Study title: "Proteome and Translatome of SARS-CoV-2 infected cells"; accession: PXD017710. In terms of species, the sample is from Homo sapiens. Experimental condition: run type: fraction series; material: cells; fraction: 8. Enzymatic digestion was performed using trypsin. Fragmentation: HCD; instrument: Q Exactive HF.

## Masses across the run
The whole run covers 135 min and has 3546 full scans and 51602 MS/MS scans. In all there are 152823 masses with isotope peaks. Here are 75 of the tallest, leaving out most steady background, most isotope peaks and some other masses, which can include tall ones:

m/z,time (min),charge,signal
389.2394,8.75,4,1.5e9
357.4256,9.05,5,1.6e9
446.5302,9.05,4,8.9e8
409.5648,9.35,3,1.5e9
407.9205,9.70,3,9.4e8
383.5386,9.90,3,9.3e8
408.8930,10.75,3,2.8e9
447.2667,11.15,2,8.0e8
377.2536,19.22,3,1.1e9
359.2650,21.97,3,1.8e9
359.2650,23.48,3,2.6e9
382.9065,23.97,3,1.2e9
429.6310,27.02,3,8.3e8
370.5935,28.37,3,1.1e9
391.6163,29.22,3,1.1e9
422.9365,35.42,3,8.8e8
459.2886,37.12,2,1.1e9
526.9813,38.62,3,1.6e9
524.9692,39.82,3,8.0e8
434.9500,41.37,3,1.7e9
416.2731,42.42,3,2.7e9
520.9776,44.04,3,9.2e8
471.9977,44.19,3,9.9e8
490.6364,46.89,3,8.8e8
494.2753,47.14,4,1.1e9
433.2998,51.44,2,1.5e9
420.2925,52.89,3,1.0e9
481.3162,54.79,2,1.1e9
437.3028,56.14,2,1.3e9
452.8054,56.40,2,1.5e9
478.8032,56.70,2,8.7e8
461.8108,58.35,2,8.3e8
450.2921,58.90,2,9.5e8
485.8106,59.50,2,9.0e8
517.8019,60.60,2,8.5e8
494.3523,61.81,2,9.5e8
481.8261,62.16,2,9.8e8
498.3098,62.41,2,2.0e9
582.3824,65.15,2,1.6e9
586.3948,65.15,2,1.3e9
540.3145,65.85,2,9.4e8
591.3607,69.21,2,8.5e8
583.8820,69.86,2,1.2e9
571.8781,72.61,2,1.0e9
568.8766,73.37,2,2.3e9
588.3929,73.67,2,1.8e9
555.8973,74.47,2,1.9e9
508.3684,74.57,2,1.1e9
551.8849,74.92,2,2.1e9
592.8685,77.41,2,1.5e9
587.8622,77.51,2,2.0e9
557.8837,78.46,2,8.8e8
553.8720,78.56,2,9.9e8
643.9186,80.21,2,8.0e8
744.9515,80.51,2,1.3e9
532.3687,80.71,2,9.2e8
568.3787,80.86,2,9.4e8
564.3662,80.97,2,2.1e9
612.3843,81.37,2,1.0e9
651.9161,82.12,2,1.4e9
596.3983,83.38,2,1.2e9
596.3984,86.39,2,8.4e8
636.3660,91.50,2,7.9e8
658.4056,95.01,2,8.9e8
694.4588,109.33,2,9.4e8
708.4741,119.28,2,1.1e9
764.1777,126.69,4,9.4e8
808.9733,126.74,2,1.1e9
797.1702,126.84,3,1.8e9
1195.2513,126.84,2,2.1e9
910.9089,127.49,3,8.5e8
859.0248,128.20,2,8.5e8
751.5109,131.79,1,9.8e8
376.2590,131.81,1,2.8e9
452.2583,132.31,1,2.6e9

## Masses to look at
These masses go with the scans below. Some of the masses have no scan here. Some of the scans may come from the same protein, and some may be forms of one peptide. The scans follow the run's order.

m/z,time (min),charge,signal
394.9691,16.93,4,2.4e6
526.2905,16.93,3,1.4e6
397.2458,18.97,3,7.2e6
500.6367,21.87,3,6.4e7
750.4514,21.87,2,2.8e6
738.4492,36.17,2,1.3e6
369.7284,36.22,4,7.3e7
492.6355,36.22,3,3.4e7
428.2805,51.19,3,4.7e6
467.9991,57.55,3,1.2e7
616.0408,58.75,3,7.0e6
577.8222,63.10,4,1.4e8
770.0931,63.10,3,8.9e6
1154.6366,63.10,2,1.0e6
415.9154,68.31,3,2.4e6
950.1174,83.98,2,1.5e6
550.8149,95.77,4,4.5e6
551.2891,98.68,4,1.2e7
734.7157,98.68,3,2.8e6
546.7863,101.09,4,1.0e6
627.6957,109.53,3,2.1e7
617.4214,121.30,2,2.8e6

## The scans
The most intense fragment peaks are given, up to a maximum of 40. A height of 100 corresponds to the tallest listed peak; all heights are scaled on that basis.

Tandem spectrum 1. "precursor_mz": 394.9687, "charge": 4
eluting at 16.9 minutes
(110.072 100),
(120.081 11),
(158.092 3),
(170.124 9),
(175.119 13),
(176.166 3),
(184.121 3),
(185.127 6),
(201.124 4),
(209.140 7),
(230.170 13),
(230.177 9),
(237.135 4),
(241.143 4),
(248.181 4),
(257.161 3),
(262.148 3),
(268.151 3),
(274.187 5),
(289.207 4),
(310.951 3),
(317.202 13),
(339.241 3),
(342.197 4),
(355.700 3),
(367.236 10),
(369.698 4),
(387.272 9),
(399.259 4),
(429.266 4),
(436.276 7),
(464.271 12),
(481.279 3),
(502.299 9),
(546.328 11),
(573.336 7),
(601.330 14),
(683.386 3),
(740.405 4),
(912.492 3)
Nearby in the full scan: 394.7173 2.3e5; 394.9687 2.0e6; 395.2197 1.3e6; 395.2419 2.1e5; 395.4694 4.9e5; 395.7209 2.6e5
Suggested sequence: (tmt)-SFHHVTHDLVR (prob. 99%)
Source protein: Transformation/transcription domain-associated protein (TRRAP, Q9Y4A5)
Fragment ions: y(1) +R at 175.119, y(2) +V at 274.187, y(3) +L at 387.272, y(4) +D at 502.299, y(6) +TH at 740.405, b(1) +(tmt)-S at 317.202, b(2) +F at 464.271, b(3) +H at 601.330, b(4)^2+ +H at 369.698, y(1)-NH3 at 158.092, y(2)-NH3 at 257.161, a(1) at 289.207, a(2) at 436.276, a(3) at 573.336, internal-VT at 201.124, internal-HV-CO at 209.140, internal-HV at 237.135, immonium H at 110.072, immonium F at 120.081, whole tag at 230.170

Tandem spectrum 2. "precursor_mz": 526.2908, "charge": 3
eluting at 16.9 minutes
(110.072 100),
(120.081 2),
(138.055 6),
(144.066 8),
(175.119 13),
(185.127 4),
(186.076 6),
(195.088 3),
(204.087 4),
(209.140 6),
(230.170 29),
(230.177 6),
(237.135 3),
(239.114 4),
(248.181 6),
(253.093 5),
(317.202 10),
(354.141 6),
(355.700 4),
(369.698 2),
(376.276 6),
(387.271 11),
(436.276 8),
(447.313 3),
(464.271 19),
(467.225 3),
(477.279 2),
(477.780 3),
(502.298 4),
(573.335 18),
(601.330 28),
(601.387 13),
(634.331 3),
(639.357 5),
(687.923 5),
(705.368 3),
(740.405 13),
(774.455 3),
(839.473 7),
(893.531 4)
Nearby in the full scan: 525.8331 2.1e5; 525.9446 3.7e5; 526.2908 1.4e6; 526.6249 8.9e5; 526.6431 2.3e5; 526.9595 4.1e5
Same neutral mass as scan 1, in a different charge state and at about the same time. Recurring here: that scan's b(1), b(2), b(3), b(4)^2+, y(1), y(3), y(4) and y(6).
Suggested sequence: (tmt)-SFHHVTHDLVR (prob. 99%)
Source protein: Transformation/transcription domain-associated protein (TRRAP, Q9Y4A5)
Fragment ions: y(1) +R at 175.119, y(3) +LV at 387.271, y(4) +D at 502.298, y(5) +H at 639.357, y(6) +T at 740.405, y(7) +V at 839.473, b(1) +(tmt)-S at 317.202, b(2) +F at 464.271, b(3) +H at 601.330, b(4)^2+ +H at 369.698, a(2) at 436.276, a(3) at 573.335, internal-HV-CO at 209.140, internal-HV at 237.135, internal-TH at 239.114, internal-HD at 253.093, internal-THD at 354.141, internal-THDL at 467.225, immonium H at 110.072, immonium F at 120.081, whole tag at 230.170

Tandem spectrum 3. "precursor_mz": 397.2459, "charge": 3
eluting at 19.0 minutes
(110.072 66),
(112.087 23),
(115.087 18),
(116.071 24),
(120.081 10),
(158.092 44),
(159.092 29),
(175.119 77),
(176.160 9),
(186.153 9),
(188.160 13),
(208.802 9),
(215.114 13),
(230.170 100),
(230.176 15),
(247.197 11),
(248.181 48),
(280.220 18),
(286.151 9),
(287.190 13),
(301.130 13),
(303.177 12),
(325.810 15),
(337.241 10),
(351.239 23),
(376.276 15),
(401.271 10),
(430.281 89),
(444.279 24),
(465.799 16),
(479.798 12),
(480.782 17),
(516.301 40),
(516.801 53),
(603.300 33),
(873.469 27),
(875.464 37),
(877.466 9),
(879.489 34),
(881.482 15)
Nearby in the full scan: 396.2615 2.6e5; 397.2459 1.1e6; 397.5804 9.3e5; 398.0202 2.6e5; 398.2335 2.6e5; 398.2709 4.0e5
Suggested sequence: (tmt)-K(tmt)GGWAGR (prob. 99%)
Source protein: Large ribosomal subunit protein uL2m (MRPL2, Q5T653)
Fragment ions: y(1) +R at 175.119, y(3) +AG at 303.177, y(6) +GGW at 603.300, b(3)^2+ +(tmt)-K(tmt)GG at 351.239, b(4)^2+ +W at 444.279, b(5)^2+ +A at 479.798, y(1)-NH3 at 158.092, y(2)-NH3 at 215.114, y(3)-NH3 at 286.151, internal-GGW at 301.130, immonium R-NH3 at 112.087, immonium W at 159.092, whole tag at 230.170

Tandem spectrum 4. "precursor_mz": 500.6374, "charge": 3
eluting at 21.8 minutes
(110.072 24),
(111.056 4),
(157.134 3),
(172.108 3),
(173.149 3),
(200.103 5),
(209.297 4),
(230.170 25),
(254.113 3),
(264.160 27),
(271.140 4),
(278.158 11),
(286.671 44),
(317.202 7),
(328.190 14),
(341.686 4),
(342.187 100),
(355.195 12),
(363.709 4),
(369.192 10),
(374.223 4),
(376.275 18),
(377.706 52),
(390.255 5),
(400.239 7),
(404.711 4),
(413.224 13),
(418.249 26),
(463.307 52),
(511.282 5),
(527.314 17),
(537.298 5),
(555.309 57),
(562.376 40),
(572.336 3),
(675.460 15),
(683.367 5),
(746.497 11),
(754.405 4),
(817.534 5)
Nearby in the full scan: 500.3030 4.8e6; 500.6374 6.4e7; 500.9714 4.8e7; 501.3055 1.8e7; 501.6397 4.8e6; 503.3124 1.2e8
Suggested sequence: (tmt)-STHQAAIVSK(tmt) (prob. 99%)
Source protein: Isoform 3 of Caldesmon (CALD1, Q05682-3) (or a close relative)
Fragment ions: y(1) +K(tmt) at 376.275, y(2) +S at 463.307, y(3) +V at 562.376, y(4) +I at 675.460, y(5) +A at 746.497, y(6) +A at 817.534, b(1) +(tmt)-S at 317.202, b(2) +T at 418.249, b(3) +H at 555.309, b(3)^2+ at 278.158, b(4) +Q at 683.367, b(4)^2+ at 342.187, b(5) +A at 754.405, b(5)^2+ at 377.706, b(6)^2+ +A at 413.224, b(2)-H2O at 400.239, b(3)-H2O at 537.298, b(5)-NH3^2+ at 369.192, b(6)-NH3^2+ at 404.711, a(2) at 390.255, a(3) at 527.314, internal-QA-CO at 172.108, internal-QA at 200.103, internal-QAA at 271.140, immonium H at 110.072, whole tag at 230.170

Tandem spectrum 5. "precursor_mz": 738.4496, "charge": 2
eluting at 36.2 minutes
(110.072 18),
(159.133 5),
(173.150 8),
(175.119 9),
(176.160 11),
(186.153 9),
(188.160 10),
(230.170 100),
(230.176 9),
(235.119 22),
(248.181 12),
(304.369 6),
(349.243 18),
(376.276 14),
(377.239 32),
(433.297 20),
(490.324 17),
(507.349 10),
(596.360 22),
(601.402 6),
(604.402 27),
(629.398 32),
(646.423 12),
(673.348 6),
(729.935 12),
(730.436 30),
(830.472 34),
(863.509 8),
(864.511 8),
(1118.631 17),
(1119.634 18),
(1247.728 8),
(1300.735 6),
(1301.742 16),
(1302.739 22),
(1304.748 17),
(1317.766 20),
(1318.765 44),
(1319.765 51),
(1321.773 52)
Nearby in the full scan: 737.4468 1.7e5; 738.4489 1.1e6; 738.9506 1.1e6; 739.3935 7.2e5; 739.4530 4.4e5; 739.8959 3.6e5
Suggested sequence: (tmt)-FLRPHYGK(tmt) (prob. 99%)
Source protein: 26S proteasome non-ATPase regulatory subunit 2 (PSMD2, Q13200)
Fragment ions: y(1) +K(tmt) at 376.276, y(2) +G at 433.297, y(3) +Y at 596.360, y(5) +PH at 830.472, b(1) +(tmt)-F at 377.239, b(2) +L at 490.324, b(3) +R at 646.423, b(3)-NH3 at 629.398, b(5)-NH3 at 863.509, a(1) at 349.243, parent-NH3^2+ at 729.935, immonium H at 110.072, whole tag at 230.170, b(5)-NH3 M+1 at 864.511

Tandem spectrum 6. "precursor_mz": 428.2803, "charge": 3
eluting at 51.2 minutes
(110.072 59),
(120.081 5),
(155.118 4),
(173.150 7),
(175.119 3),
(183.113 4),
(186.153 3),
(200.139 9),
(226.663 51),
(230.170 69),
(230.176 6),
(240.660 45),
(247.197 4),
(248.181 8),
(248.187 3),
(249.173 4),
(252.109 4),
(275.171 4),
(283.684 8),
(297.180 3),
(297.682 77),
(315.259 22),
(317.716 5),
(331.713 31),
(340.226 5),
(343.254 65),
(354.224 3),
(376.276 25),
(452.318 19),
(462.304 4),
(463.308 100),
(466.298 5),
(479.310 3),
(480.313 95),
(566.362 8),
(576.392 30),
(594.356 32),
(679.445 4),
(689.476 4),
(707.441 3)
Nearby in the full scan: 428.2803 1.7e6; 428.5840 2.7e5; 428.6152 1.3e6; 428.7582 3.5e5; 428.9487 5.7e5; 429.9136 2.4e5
Suggested sequence: (tmt)-LHNLISK(tmt) (prob. 99%)
Source protein: Transformation/transcription domain-associated protein (TRRAP, Q9Y4A5)
Fragment ions: y(1) +K(tmt) at 376.276, y(2) +S at 463.308, y(3) +I at 576.392, y(4) +L at 689.476, b(1) +(tmt)-L at 343.254, b(2) +H at 480.313, b(2)^2+ at 240.660, b(3) +N at 594.356, b(3)^2+ at 297.682, b(4) +L at 707.441, b(4)^2+ at 354.224, b(2)-H2O at 462.304, a(1) at 315.259, a(2) at 452.318, a(3) at 566.362, a(4) at 679.445, internal-HN at 252.109, immonium H at 110.072, whole tag at 230.170

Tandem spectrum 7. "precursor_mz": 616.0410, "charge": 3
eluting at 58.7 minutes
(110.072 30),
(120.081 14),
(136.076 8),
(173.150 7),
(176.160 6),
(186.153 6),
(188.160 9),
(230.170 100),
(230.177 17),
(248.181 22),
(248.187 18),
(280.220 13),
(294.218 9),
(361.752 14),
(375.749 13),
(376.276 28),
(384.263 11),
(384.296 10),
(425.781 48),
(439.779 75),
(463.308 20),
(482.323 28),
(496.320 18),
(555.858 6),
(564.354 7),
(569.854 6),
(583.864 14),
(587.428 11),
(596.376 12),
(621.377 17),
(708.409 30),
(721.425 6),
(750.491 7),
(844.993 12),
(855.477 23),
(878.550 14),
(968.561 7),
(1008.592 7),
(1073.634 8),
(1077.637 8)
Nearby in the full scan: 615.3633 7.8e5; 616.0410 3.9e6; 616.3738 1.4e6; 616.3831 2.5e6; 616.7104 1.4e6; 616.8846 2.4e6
Suggested sequence: (tmt)-K(tmt)YQIFSGTSK(tmt) (prob. 99%)
Source protein: N-myc-interactor (NMI, Q13287)
Fragment ions: y(1) +K(tmt) at 376.276, y(2) +S at 463.308, y(3) +T at 564.354, y(4) +G at 621.377, y(5) +S at 708.409, y(6) +F at 855.477, y(7) +I at 968.561, b(1) +(tmt)-K(tmt) at 587.428, b(1)^2+ at 294.218, b(2) +Y at 750.491, b(2)^2+ at 375.749, b(3) +Q at 878.550, b(3)^2+ at 439.779, b(4)^2+ +I at 496.320, b(5)^2+ +F at 569.854, immonium F at 120.081, immonium Y at 136.076, whole tag at 230.170

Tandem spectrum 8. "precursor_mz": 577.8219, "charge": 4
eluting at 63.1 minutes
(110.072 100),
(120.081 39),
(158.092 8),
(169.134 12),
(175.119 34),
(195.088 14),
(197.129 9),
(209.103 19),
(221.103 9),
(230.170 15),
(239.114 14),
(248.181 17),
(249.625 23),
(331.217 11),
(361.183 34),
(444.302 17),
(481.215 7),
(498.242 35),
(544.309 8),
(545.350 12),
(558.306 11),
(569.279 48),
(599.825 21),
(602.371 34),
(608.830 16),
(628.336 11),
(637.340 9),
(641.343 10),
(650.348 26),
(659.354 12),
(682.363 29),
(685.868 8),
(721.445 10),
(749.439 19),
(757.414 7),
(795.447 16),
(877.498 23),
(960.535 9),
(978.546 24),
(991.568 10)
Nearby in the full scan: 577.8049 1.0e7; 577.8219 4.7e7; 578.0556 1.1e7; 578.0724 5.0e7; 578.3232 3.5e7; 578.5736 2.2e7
Suggested sequence: (tmt)-TITGFQTHTTPVLLAHGER (prob. 99%)
Source protein: 26S proteasome non-ATPase regulatory subunit 2 (PSMD2, Q13200)
Fragment ions: y(1) +R at 175.119, y(3) +GE at 361.183, y(4) +H at 498.242, y(4)^2+ at 249.625, y(5) +A at 569.279, y(6) +L at 682.363, y(7) +L at 795.447, y(9) +PV at 991.568, b(1) +(tmt)-T at 331.217, b(2) +I at 444.302, b(3) +T at 545.350, b(4) +G at 602.371, b(5) +F at 749.439, b(6) +Q at 877.498, b(7) +T at 978.546, b(8)^2+ +H at 558.306, b(9)^2+ +T at 608.830, b(10)^2+ +T at 659.354, b(12)^2+ +PV at 757.414, y(1)-NH3 at 158.092, y(4)-NH3 at 481.215, b(7)-H2O at 960.535, b(9)-H2O^2+ at 599.825, b(10)-H2O^2+ at 650.348, a(5) at 721.445, internal-PV-CO at 169.134, internal-HG at 195.088, internal-PV at 197.129, internal-AH at 209.103, internal-TH-H2O at 221.103, internal-TH at 239.114, immonium H at 110.072, immonium F at 120.081, whole tag at 230.170

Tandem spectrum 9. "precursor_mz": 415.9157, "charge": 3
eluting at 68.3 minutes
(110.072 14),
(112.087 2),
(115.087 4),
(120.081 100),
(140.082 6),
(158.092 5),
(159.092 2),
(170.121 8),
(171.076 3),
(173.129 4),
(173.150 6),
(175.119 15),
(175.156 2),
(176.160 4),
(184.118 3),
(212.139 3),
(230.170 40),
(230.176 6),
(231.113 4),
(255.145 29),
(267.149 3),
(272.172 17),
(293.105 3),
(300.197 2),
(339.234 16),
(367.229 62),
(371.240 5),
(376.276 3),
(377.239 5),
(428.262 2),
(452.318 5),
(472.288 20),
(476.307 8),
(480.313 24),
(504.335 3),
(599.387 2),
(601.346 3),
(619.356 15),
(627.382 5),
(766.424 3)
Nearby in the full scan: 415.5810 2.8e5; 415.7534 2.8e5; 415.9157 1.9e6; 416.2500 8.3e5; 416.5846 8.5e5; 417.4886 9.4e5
Suggested sequence: (tmt)-HLFFTVPR (prob. 99%)
Source protein: Transformation/transcription domain-associated protein (TRRAP, Q9Y4A5)
Fragment ions: y(1) +R at 175.119, y(2) +P at 272.172, y(3) +V at 371.240, y(4) +T at 472.288, y(5) +F at 619.356, y(6) +F at 766.424, b(1) +(tmt)-H at 367.229, b(1)^2+ at 184.118, b(2) +L at 480.313, b(3) +F at 627.382, y(1)-NH3 at 158.092, y(2)-NH3 at 255.145, y(5)-H2O at 601.346, a(1) at 339.234, a(2) at 452.318, a(3) at 599.387, immonium H at 110.072, immonium R-NH3 at 112.087, immonium F at 120.081, whole tag at 230.170

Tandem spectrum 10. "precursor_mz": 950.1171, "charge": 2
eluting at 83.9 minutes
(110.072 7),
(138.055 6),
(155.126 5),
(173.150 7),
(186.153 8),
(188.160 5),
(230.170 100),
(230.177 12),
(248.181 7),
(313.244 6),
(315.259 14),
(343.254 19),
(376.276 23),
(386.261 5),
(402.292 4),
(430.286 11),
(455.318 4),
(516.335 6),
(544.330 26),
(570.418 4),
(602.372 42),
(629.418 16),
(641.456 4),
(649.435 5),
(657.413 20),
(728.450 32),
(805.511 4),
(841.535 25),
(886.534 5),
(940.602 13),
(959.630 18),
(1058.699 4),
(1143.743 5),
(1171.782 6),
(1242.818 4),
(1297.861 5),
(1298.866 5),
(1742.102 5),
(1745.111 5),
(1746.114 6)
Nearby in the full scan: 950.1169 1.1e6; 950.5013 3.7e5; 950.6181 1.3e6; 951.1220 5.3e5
Suggested sequence: (tmt)-LSNLALVK(tmt)PEK(tmt) (prob. 99%)
Source protein: Programmed cell death protein 5 (PDCD5, O14737)
Fragment ions: y(1) +K(tmt) at 376.276, y(3) +PE at 602.372, y(4) +K(tmt) at 959.630, y(5) +V at 1058.699, y(6) +L at 1171.782, y(7) +A at 1242.818, b(1) +(tmt)-L at 343.254, b(2) +S at 430.286, b(3) +N at 544.330, b(4) +L at 657.413, b(5) +A at 728.450, b(6) +L at 841.535, b(7) +V at 940.602, b(8) +K(tmt) at 1297.861, b(8)^2+ at 649.435, a(1) at 315.259, a(2) at 402.292, a(3) at 516.335, a(4) at 629.418, internal-K(tmt)P at 455.318, internal-LVK(tmt) at 570.418, internal-ALVK(tmt) at 641.456, whole tag at 230.170, b(8) M+1 at 1298.866

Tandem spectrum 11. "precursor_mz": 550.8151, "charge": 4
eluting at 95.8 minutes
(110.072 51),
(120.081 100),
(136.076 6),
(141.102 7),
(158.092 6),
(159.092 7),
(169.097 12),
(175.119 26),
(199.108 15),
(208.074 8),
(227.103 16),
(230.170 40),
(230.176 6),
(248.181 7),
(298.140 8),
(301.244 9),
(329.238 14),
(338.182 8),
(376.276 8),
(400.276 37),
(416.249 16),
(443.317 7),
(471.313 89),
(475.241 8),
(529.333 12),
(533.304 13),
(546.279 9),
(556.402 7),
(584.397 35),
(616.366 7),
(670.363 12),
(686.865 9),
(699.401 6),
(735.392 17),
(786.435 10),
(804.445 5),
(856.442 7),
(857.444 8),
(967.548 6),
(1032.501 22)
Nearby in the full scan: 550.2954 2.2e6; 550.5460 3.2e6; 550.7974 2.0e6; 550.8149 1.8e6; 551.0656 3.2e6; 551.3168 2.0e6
Suggested sequence: (tmt)-VAALFPALRPGGFQAHYR (prob. 99%)
Source protein: Sequestosome-1 (SQSTM1, Q13501)
Fragment ions: y(1) +R at 175.119, y(2) +Y at 338.182, y(3) +H at 475.241, y(4) +A at 546.279, y(9) at 1032.501, y(12)^2+ +ALR at 686.865, y(13)^2+ +P at 735.392, b(1) +(tmt)-V at 329.238, b(2) +A at 400.276, b(3) +A at 471.313, b(4) +L at 584.397, y(1)-NH3 at 158.092, a(1) at 301.244, a(3) at 443.317, a(4) at 556.402, internal-PA-CO at 141.102, internal-PA at 169.097, immonium H at 110.072, immonium F at 120.081, immonium Y at 136.076, whole tag at 230.170
Probable co-eluting peptide: (tmt)-WLSTSIPEAQWHSSLAR [z=4] - b(2) at 529.333, y(5) at 533.304, b(3) at 616.366, y(6) at 670.363, b(5) at 804.445, y(7) at 856.442

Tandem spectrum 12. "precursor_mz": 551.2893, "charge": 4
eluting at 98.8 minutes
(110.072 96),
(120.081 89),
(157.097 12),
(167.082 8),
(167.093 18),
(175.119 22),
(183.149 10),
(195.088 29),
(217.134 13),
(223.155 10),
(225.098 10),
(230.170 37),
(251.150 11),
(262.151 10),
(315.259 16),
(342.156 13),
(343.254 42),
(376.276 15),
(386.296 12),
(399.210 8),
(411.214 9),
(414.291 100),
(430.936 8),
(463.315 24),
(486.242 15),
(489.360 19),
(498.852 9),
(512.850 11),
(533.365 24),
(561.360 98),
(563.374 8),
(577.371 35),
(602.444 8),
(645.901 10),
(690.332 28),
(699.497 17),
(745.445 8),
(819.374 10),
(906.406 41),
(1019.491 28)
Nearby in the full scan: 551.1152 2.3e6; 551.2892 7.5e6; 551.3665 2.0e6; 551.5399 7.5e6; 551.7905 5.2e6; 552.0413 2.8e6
Suggested sequence: (tmt)-LAFPSPFGHLSEGFSHSR (prob. 99%)
Source protein: Sequestosome-1 (SQSTM1, Q13501)
Fragment ions: y(1) +R at 175.119, y(2) +S at 262.151, y(3) +H at 399.210, y(4) +S at 486.242, y(6) +GF at 690.332, y(7) +E at 819.374, y(8) +S at 906.406, y(9) +L at 1019.491, b(1) +(tmt)-L at 343.254, b(2) +A at 414.291, b(3) +F at 561.360, b(5) +PS at 745.445, a(1) at 315.259, a(2) at 386.296, a(3) at 533.365, internal-GH-CO at 167.093, internal-GH at 195.088, internal-HL-CO at 223.155, internal-SH at 225.098, internal-HL at 251.150, internal-FGH at 342.156, immonium H at 110.072, immonium F at 120.081, whole tag at 230.170

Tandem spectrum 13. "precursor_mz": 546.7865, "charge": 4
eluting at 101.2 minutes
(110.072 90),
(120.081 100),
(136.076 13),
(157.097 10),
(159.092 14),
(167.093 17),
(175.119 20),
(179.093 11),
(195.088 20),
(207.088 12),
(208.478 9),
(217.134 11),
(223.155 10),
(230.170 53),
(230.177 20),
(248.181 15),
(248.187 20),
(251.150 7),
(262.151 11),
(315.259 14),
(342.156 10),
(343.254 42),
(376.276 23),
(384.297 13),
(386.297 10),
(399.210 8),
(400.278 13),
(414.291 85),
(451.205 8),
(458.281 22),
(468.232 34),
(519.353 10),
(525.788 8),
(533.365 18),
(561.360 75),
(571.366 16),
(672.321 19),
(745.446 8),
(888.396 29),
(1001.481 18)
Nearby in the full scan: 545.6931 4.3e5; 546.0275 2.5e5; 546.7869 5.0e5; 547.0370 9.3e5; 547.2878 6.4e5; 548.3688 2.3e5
Compared with scan 12, the neutral mass is about 18.01 Da lighter. Shared peaks include scan 12's b(1), b(2), b(3), b(5), y(1), y(2) and y(3). Shifted by that mass: scan 12's y(4) to 468.232, y(6) to 672.321, y(8) to 888.396, y(9) to 1001.481.
Suggested sequence: (tmt)-LAFPSPFGHLSEGFS(-h2o)HSR (prob. 90%)
Source protein: Sequestosome-1 (SQSTM1, Q13501)
Fragment ions: y(1) +R at 175.119, y(2) +S at 262.151, y(3) +H at 399.210, y(4) +S(-h2o) at 468.232, y(6) +GF at 672.321, y(8) +SE at 888.396, y(9) +L at 1001.481, b(1) +(tmt)-L at 343.254, b(2) +A at 414.291, b(3) +F at 561.360, b(5) +PS at 745.446, y(4)-NH3 at 451.205, a(1) at 315.259, a(2) at 386.297, a(3) at 533.365, internal-GH-CO at 167.093, internal-S(-h2o)H-CO at 179.093, internal-GH at 195.088, internal-S(-h2o)H at 207.088, internal-HL-CO at 223.155, internal-HL at 251.150, internal-FGH at 342.156, immonium H at 110.072, immonium F at 120.081, whole tag at 230.170

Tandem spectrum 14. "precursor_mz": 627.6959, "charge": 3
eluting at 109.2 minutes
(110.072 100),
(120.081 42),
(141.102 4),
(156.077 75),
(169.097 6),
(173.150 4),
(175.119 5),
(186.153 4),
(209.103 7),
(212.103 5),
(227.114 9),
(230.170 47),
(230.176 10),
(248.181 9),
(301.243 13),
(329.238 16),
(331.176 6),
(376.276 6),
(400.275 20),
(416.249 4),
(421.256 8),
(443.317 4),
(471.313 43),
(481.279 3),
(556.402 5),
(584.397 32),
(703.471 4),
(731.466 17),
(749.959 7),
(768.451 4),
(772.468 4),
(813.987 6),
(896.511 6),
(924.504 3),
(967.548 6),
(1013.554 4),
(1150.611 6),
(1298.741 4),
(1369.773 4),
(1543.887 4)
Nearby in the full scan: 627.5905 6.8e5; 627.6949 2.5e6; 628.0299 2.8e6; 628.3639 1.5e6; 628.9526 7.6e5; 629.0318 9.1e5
Compared with scan 11, the neutral mass is about 319.17 Da lighter. Recurring here: that scan's b(1), b(2), b(3) and b(4). Shifted by that mass: that scan's y(3) to 156.077 (y(1) here), y(4) to 227.114 (y(2) here).
Suggested sequence: (tmt)-VAALFPALRPGGFQAH (prob. 90%)
Source protein: Sequestosome-1 (SQSTM1, Q13501)
Fragment ions: y(1) +H at 156.077, y(2) +A at 227.114, y(11) at 1150.611, b(1) +(tmt)-V at 329.238, b(2) +A at 400.275, b(3) +A at 471.313, b(4) +L at 584.397, b(5) +F at 731.466, y(2)-H2O at 209.103, a(1) at 301.243, a(3) at 443.317, a(4) at 556.402, a(5) at 703.471, internal-PA-CO at 141.102, internal-PA at 169.097, internal-PGG at 212.103, immonium H at 110.072, immonium F at 120.081, whole tag at 230.170

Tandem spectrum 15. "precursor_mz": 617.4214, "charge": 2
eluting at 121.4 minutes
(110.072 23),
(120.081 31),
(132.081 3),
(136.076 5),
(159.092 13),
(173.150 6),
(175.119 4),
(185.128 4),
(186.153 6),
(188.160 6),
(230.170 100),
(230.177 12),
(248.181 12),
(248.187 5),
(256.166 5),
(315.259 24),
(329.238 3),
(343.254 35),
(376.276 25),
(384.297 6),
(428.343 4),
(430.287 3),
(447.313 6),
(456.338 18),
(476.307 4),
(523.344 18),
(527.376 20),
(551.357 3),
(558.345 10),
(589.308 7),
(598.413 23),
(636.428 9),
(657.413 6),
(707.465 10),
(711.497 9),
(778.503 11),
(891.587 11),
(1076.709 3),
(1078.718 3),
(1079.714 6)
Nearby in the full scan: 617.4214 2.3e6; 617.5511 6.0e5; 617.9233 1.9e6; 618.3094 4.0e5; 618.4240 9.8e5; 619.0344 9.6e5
Suggested sequence: (tmt)-IIAALFK(tmt) (prob. 99%)
Source protein: Transformation/transcription domain-associated protein (TRRAP, Q9Y4A5)
Fragment ions: y(1) +K(tmt) at 376.276, y(2) +F at 523.344, y(3) +L at 636.428, y(4) +A at 707.465, y(5) +A at 778.503, y(6) +I at 891.587, b(1) +(tmt)-I at 343.254, b(2) +I at 456.338, b(3) +A at 527.376, b(4) +A at 598.413, b(5) +L at 711.497, a(1) at 315.259, a(2) at 428.343, internal-IA at 185.128, internal-IAA at 256.166, immonium F at 120.081, whole tag at 230.170

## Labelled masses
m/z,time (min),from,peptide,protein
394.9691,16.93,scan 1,(tmt)-SFHHVTHDLVR,TRRAP
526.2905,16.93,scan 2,(tmt)-SFHHVTHDLVR,TRRAP
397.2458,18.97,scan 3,(tmt)-K(tmt)GGWAGR,MRPL2
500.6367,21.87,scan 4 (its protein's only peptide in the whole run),(tmt)-STHQAAIVSK(tmt),CALD1 (or a close relative) (rests on one peptide)
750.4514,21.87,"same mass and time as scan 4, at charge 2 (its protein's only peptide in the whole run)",(tmt)-STHQAAIVSK(tmt),CALD1 (or a close relative) (rests on one peptide)
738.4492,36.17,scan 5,(tmt)-FLRPHYGK(tmt),PSMD2
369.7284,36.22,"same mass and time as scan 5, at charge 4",(tmt)-FLRPHYGK(tmt),PSMD2
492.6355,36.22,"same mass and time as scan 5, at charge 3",(tmt)-FLRPHYGK(tmt),PSMD2
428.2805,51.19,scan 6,(tmt)-LHNLISK(tmt),TRRAP
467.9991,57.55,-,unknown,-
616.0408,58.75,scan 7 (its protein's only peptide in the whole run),(tmt)-K(tmt)YQIFSGTSK(tmt),NMI (rests on one peptide)
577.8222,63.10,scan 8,(tmt)-TITGFQTHTTPVLLAHGER,PSMD2
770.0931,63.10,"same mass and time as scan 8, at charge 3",(tmt)-TITGFQTHTTPVLLAHGER,PSMD2
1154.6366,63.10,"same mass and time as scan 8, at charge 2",(tmt)-TITGFQTHTTPVLLAHGER,PSMD2
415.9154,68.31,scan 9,(tmt)-HLFFTVPR,TRRAP
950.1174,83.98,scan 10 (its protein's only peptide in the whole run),(tmt)-LSNLALVK(tmt)PEK(tmt),PDCD5 (rests on one peptide)
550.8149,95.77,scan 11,(tmt)-VAALFPALRPGGFQAHYR,SQSTM1
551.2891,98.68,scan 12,(tmt)-LAFPSPFGHLSEGFSHSR,SQSTM1
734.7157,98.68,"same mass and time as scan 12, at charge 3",(tmt)-LAFPSPFGHLSEGFSHSR,SQSTM1
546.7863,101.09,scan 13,(tmt)-LAFPSPFGHLSEGFS(-h2o)HSR,SQSTM1
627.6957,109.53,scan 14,(tmt)-VAALFPALRPGGFQAH,SQSTM1
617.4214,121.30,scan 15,(tmt)-IIAALFK(tmt),TRRAP

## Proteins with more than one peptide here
- Scans 1, 2, 6, 9 and 15: 4 peptides of Transformation/transcription domain-associated protein (TRRAP, Q9Y4A5). These scans cover residues 1237-1247, 1386-1392, 3434-3440 and 3566-3573 of its 3859 residues.
- Scans 5 and 8: 2 peptides of 26S proteasome non-ATPase regulatory subunit 2 (PSMD2, Q13200). These scans cover residues 98-105 and 861-879 of its 908 residues.
- Scans 11, 12, 13 and 14: 3 peptides of Sequestosome-1 (SQSTM1, Q13501). These scans cover residues 51-68 and 166-183 of its 440 residues.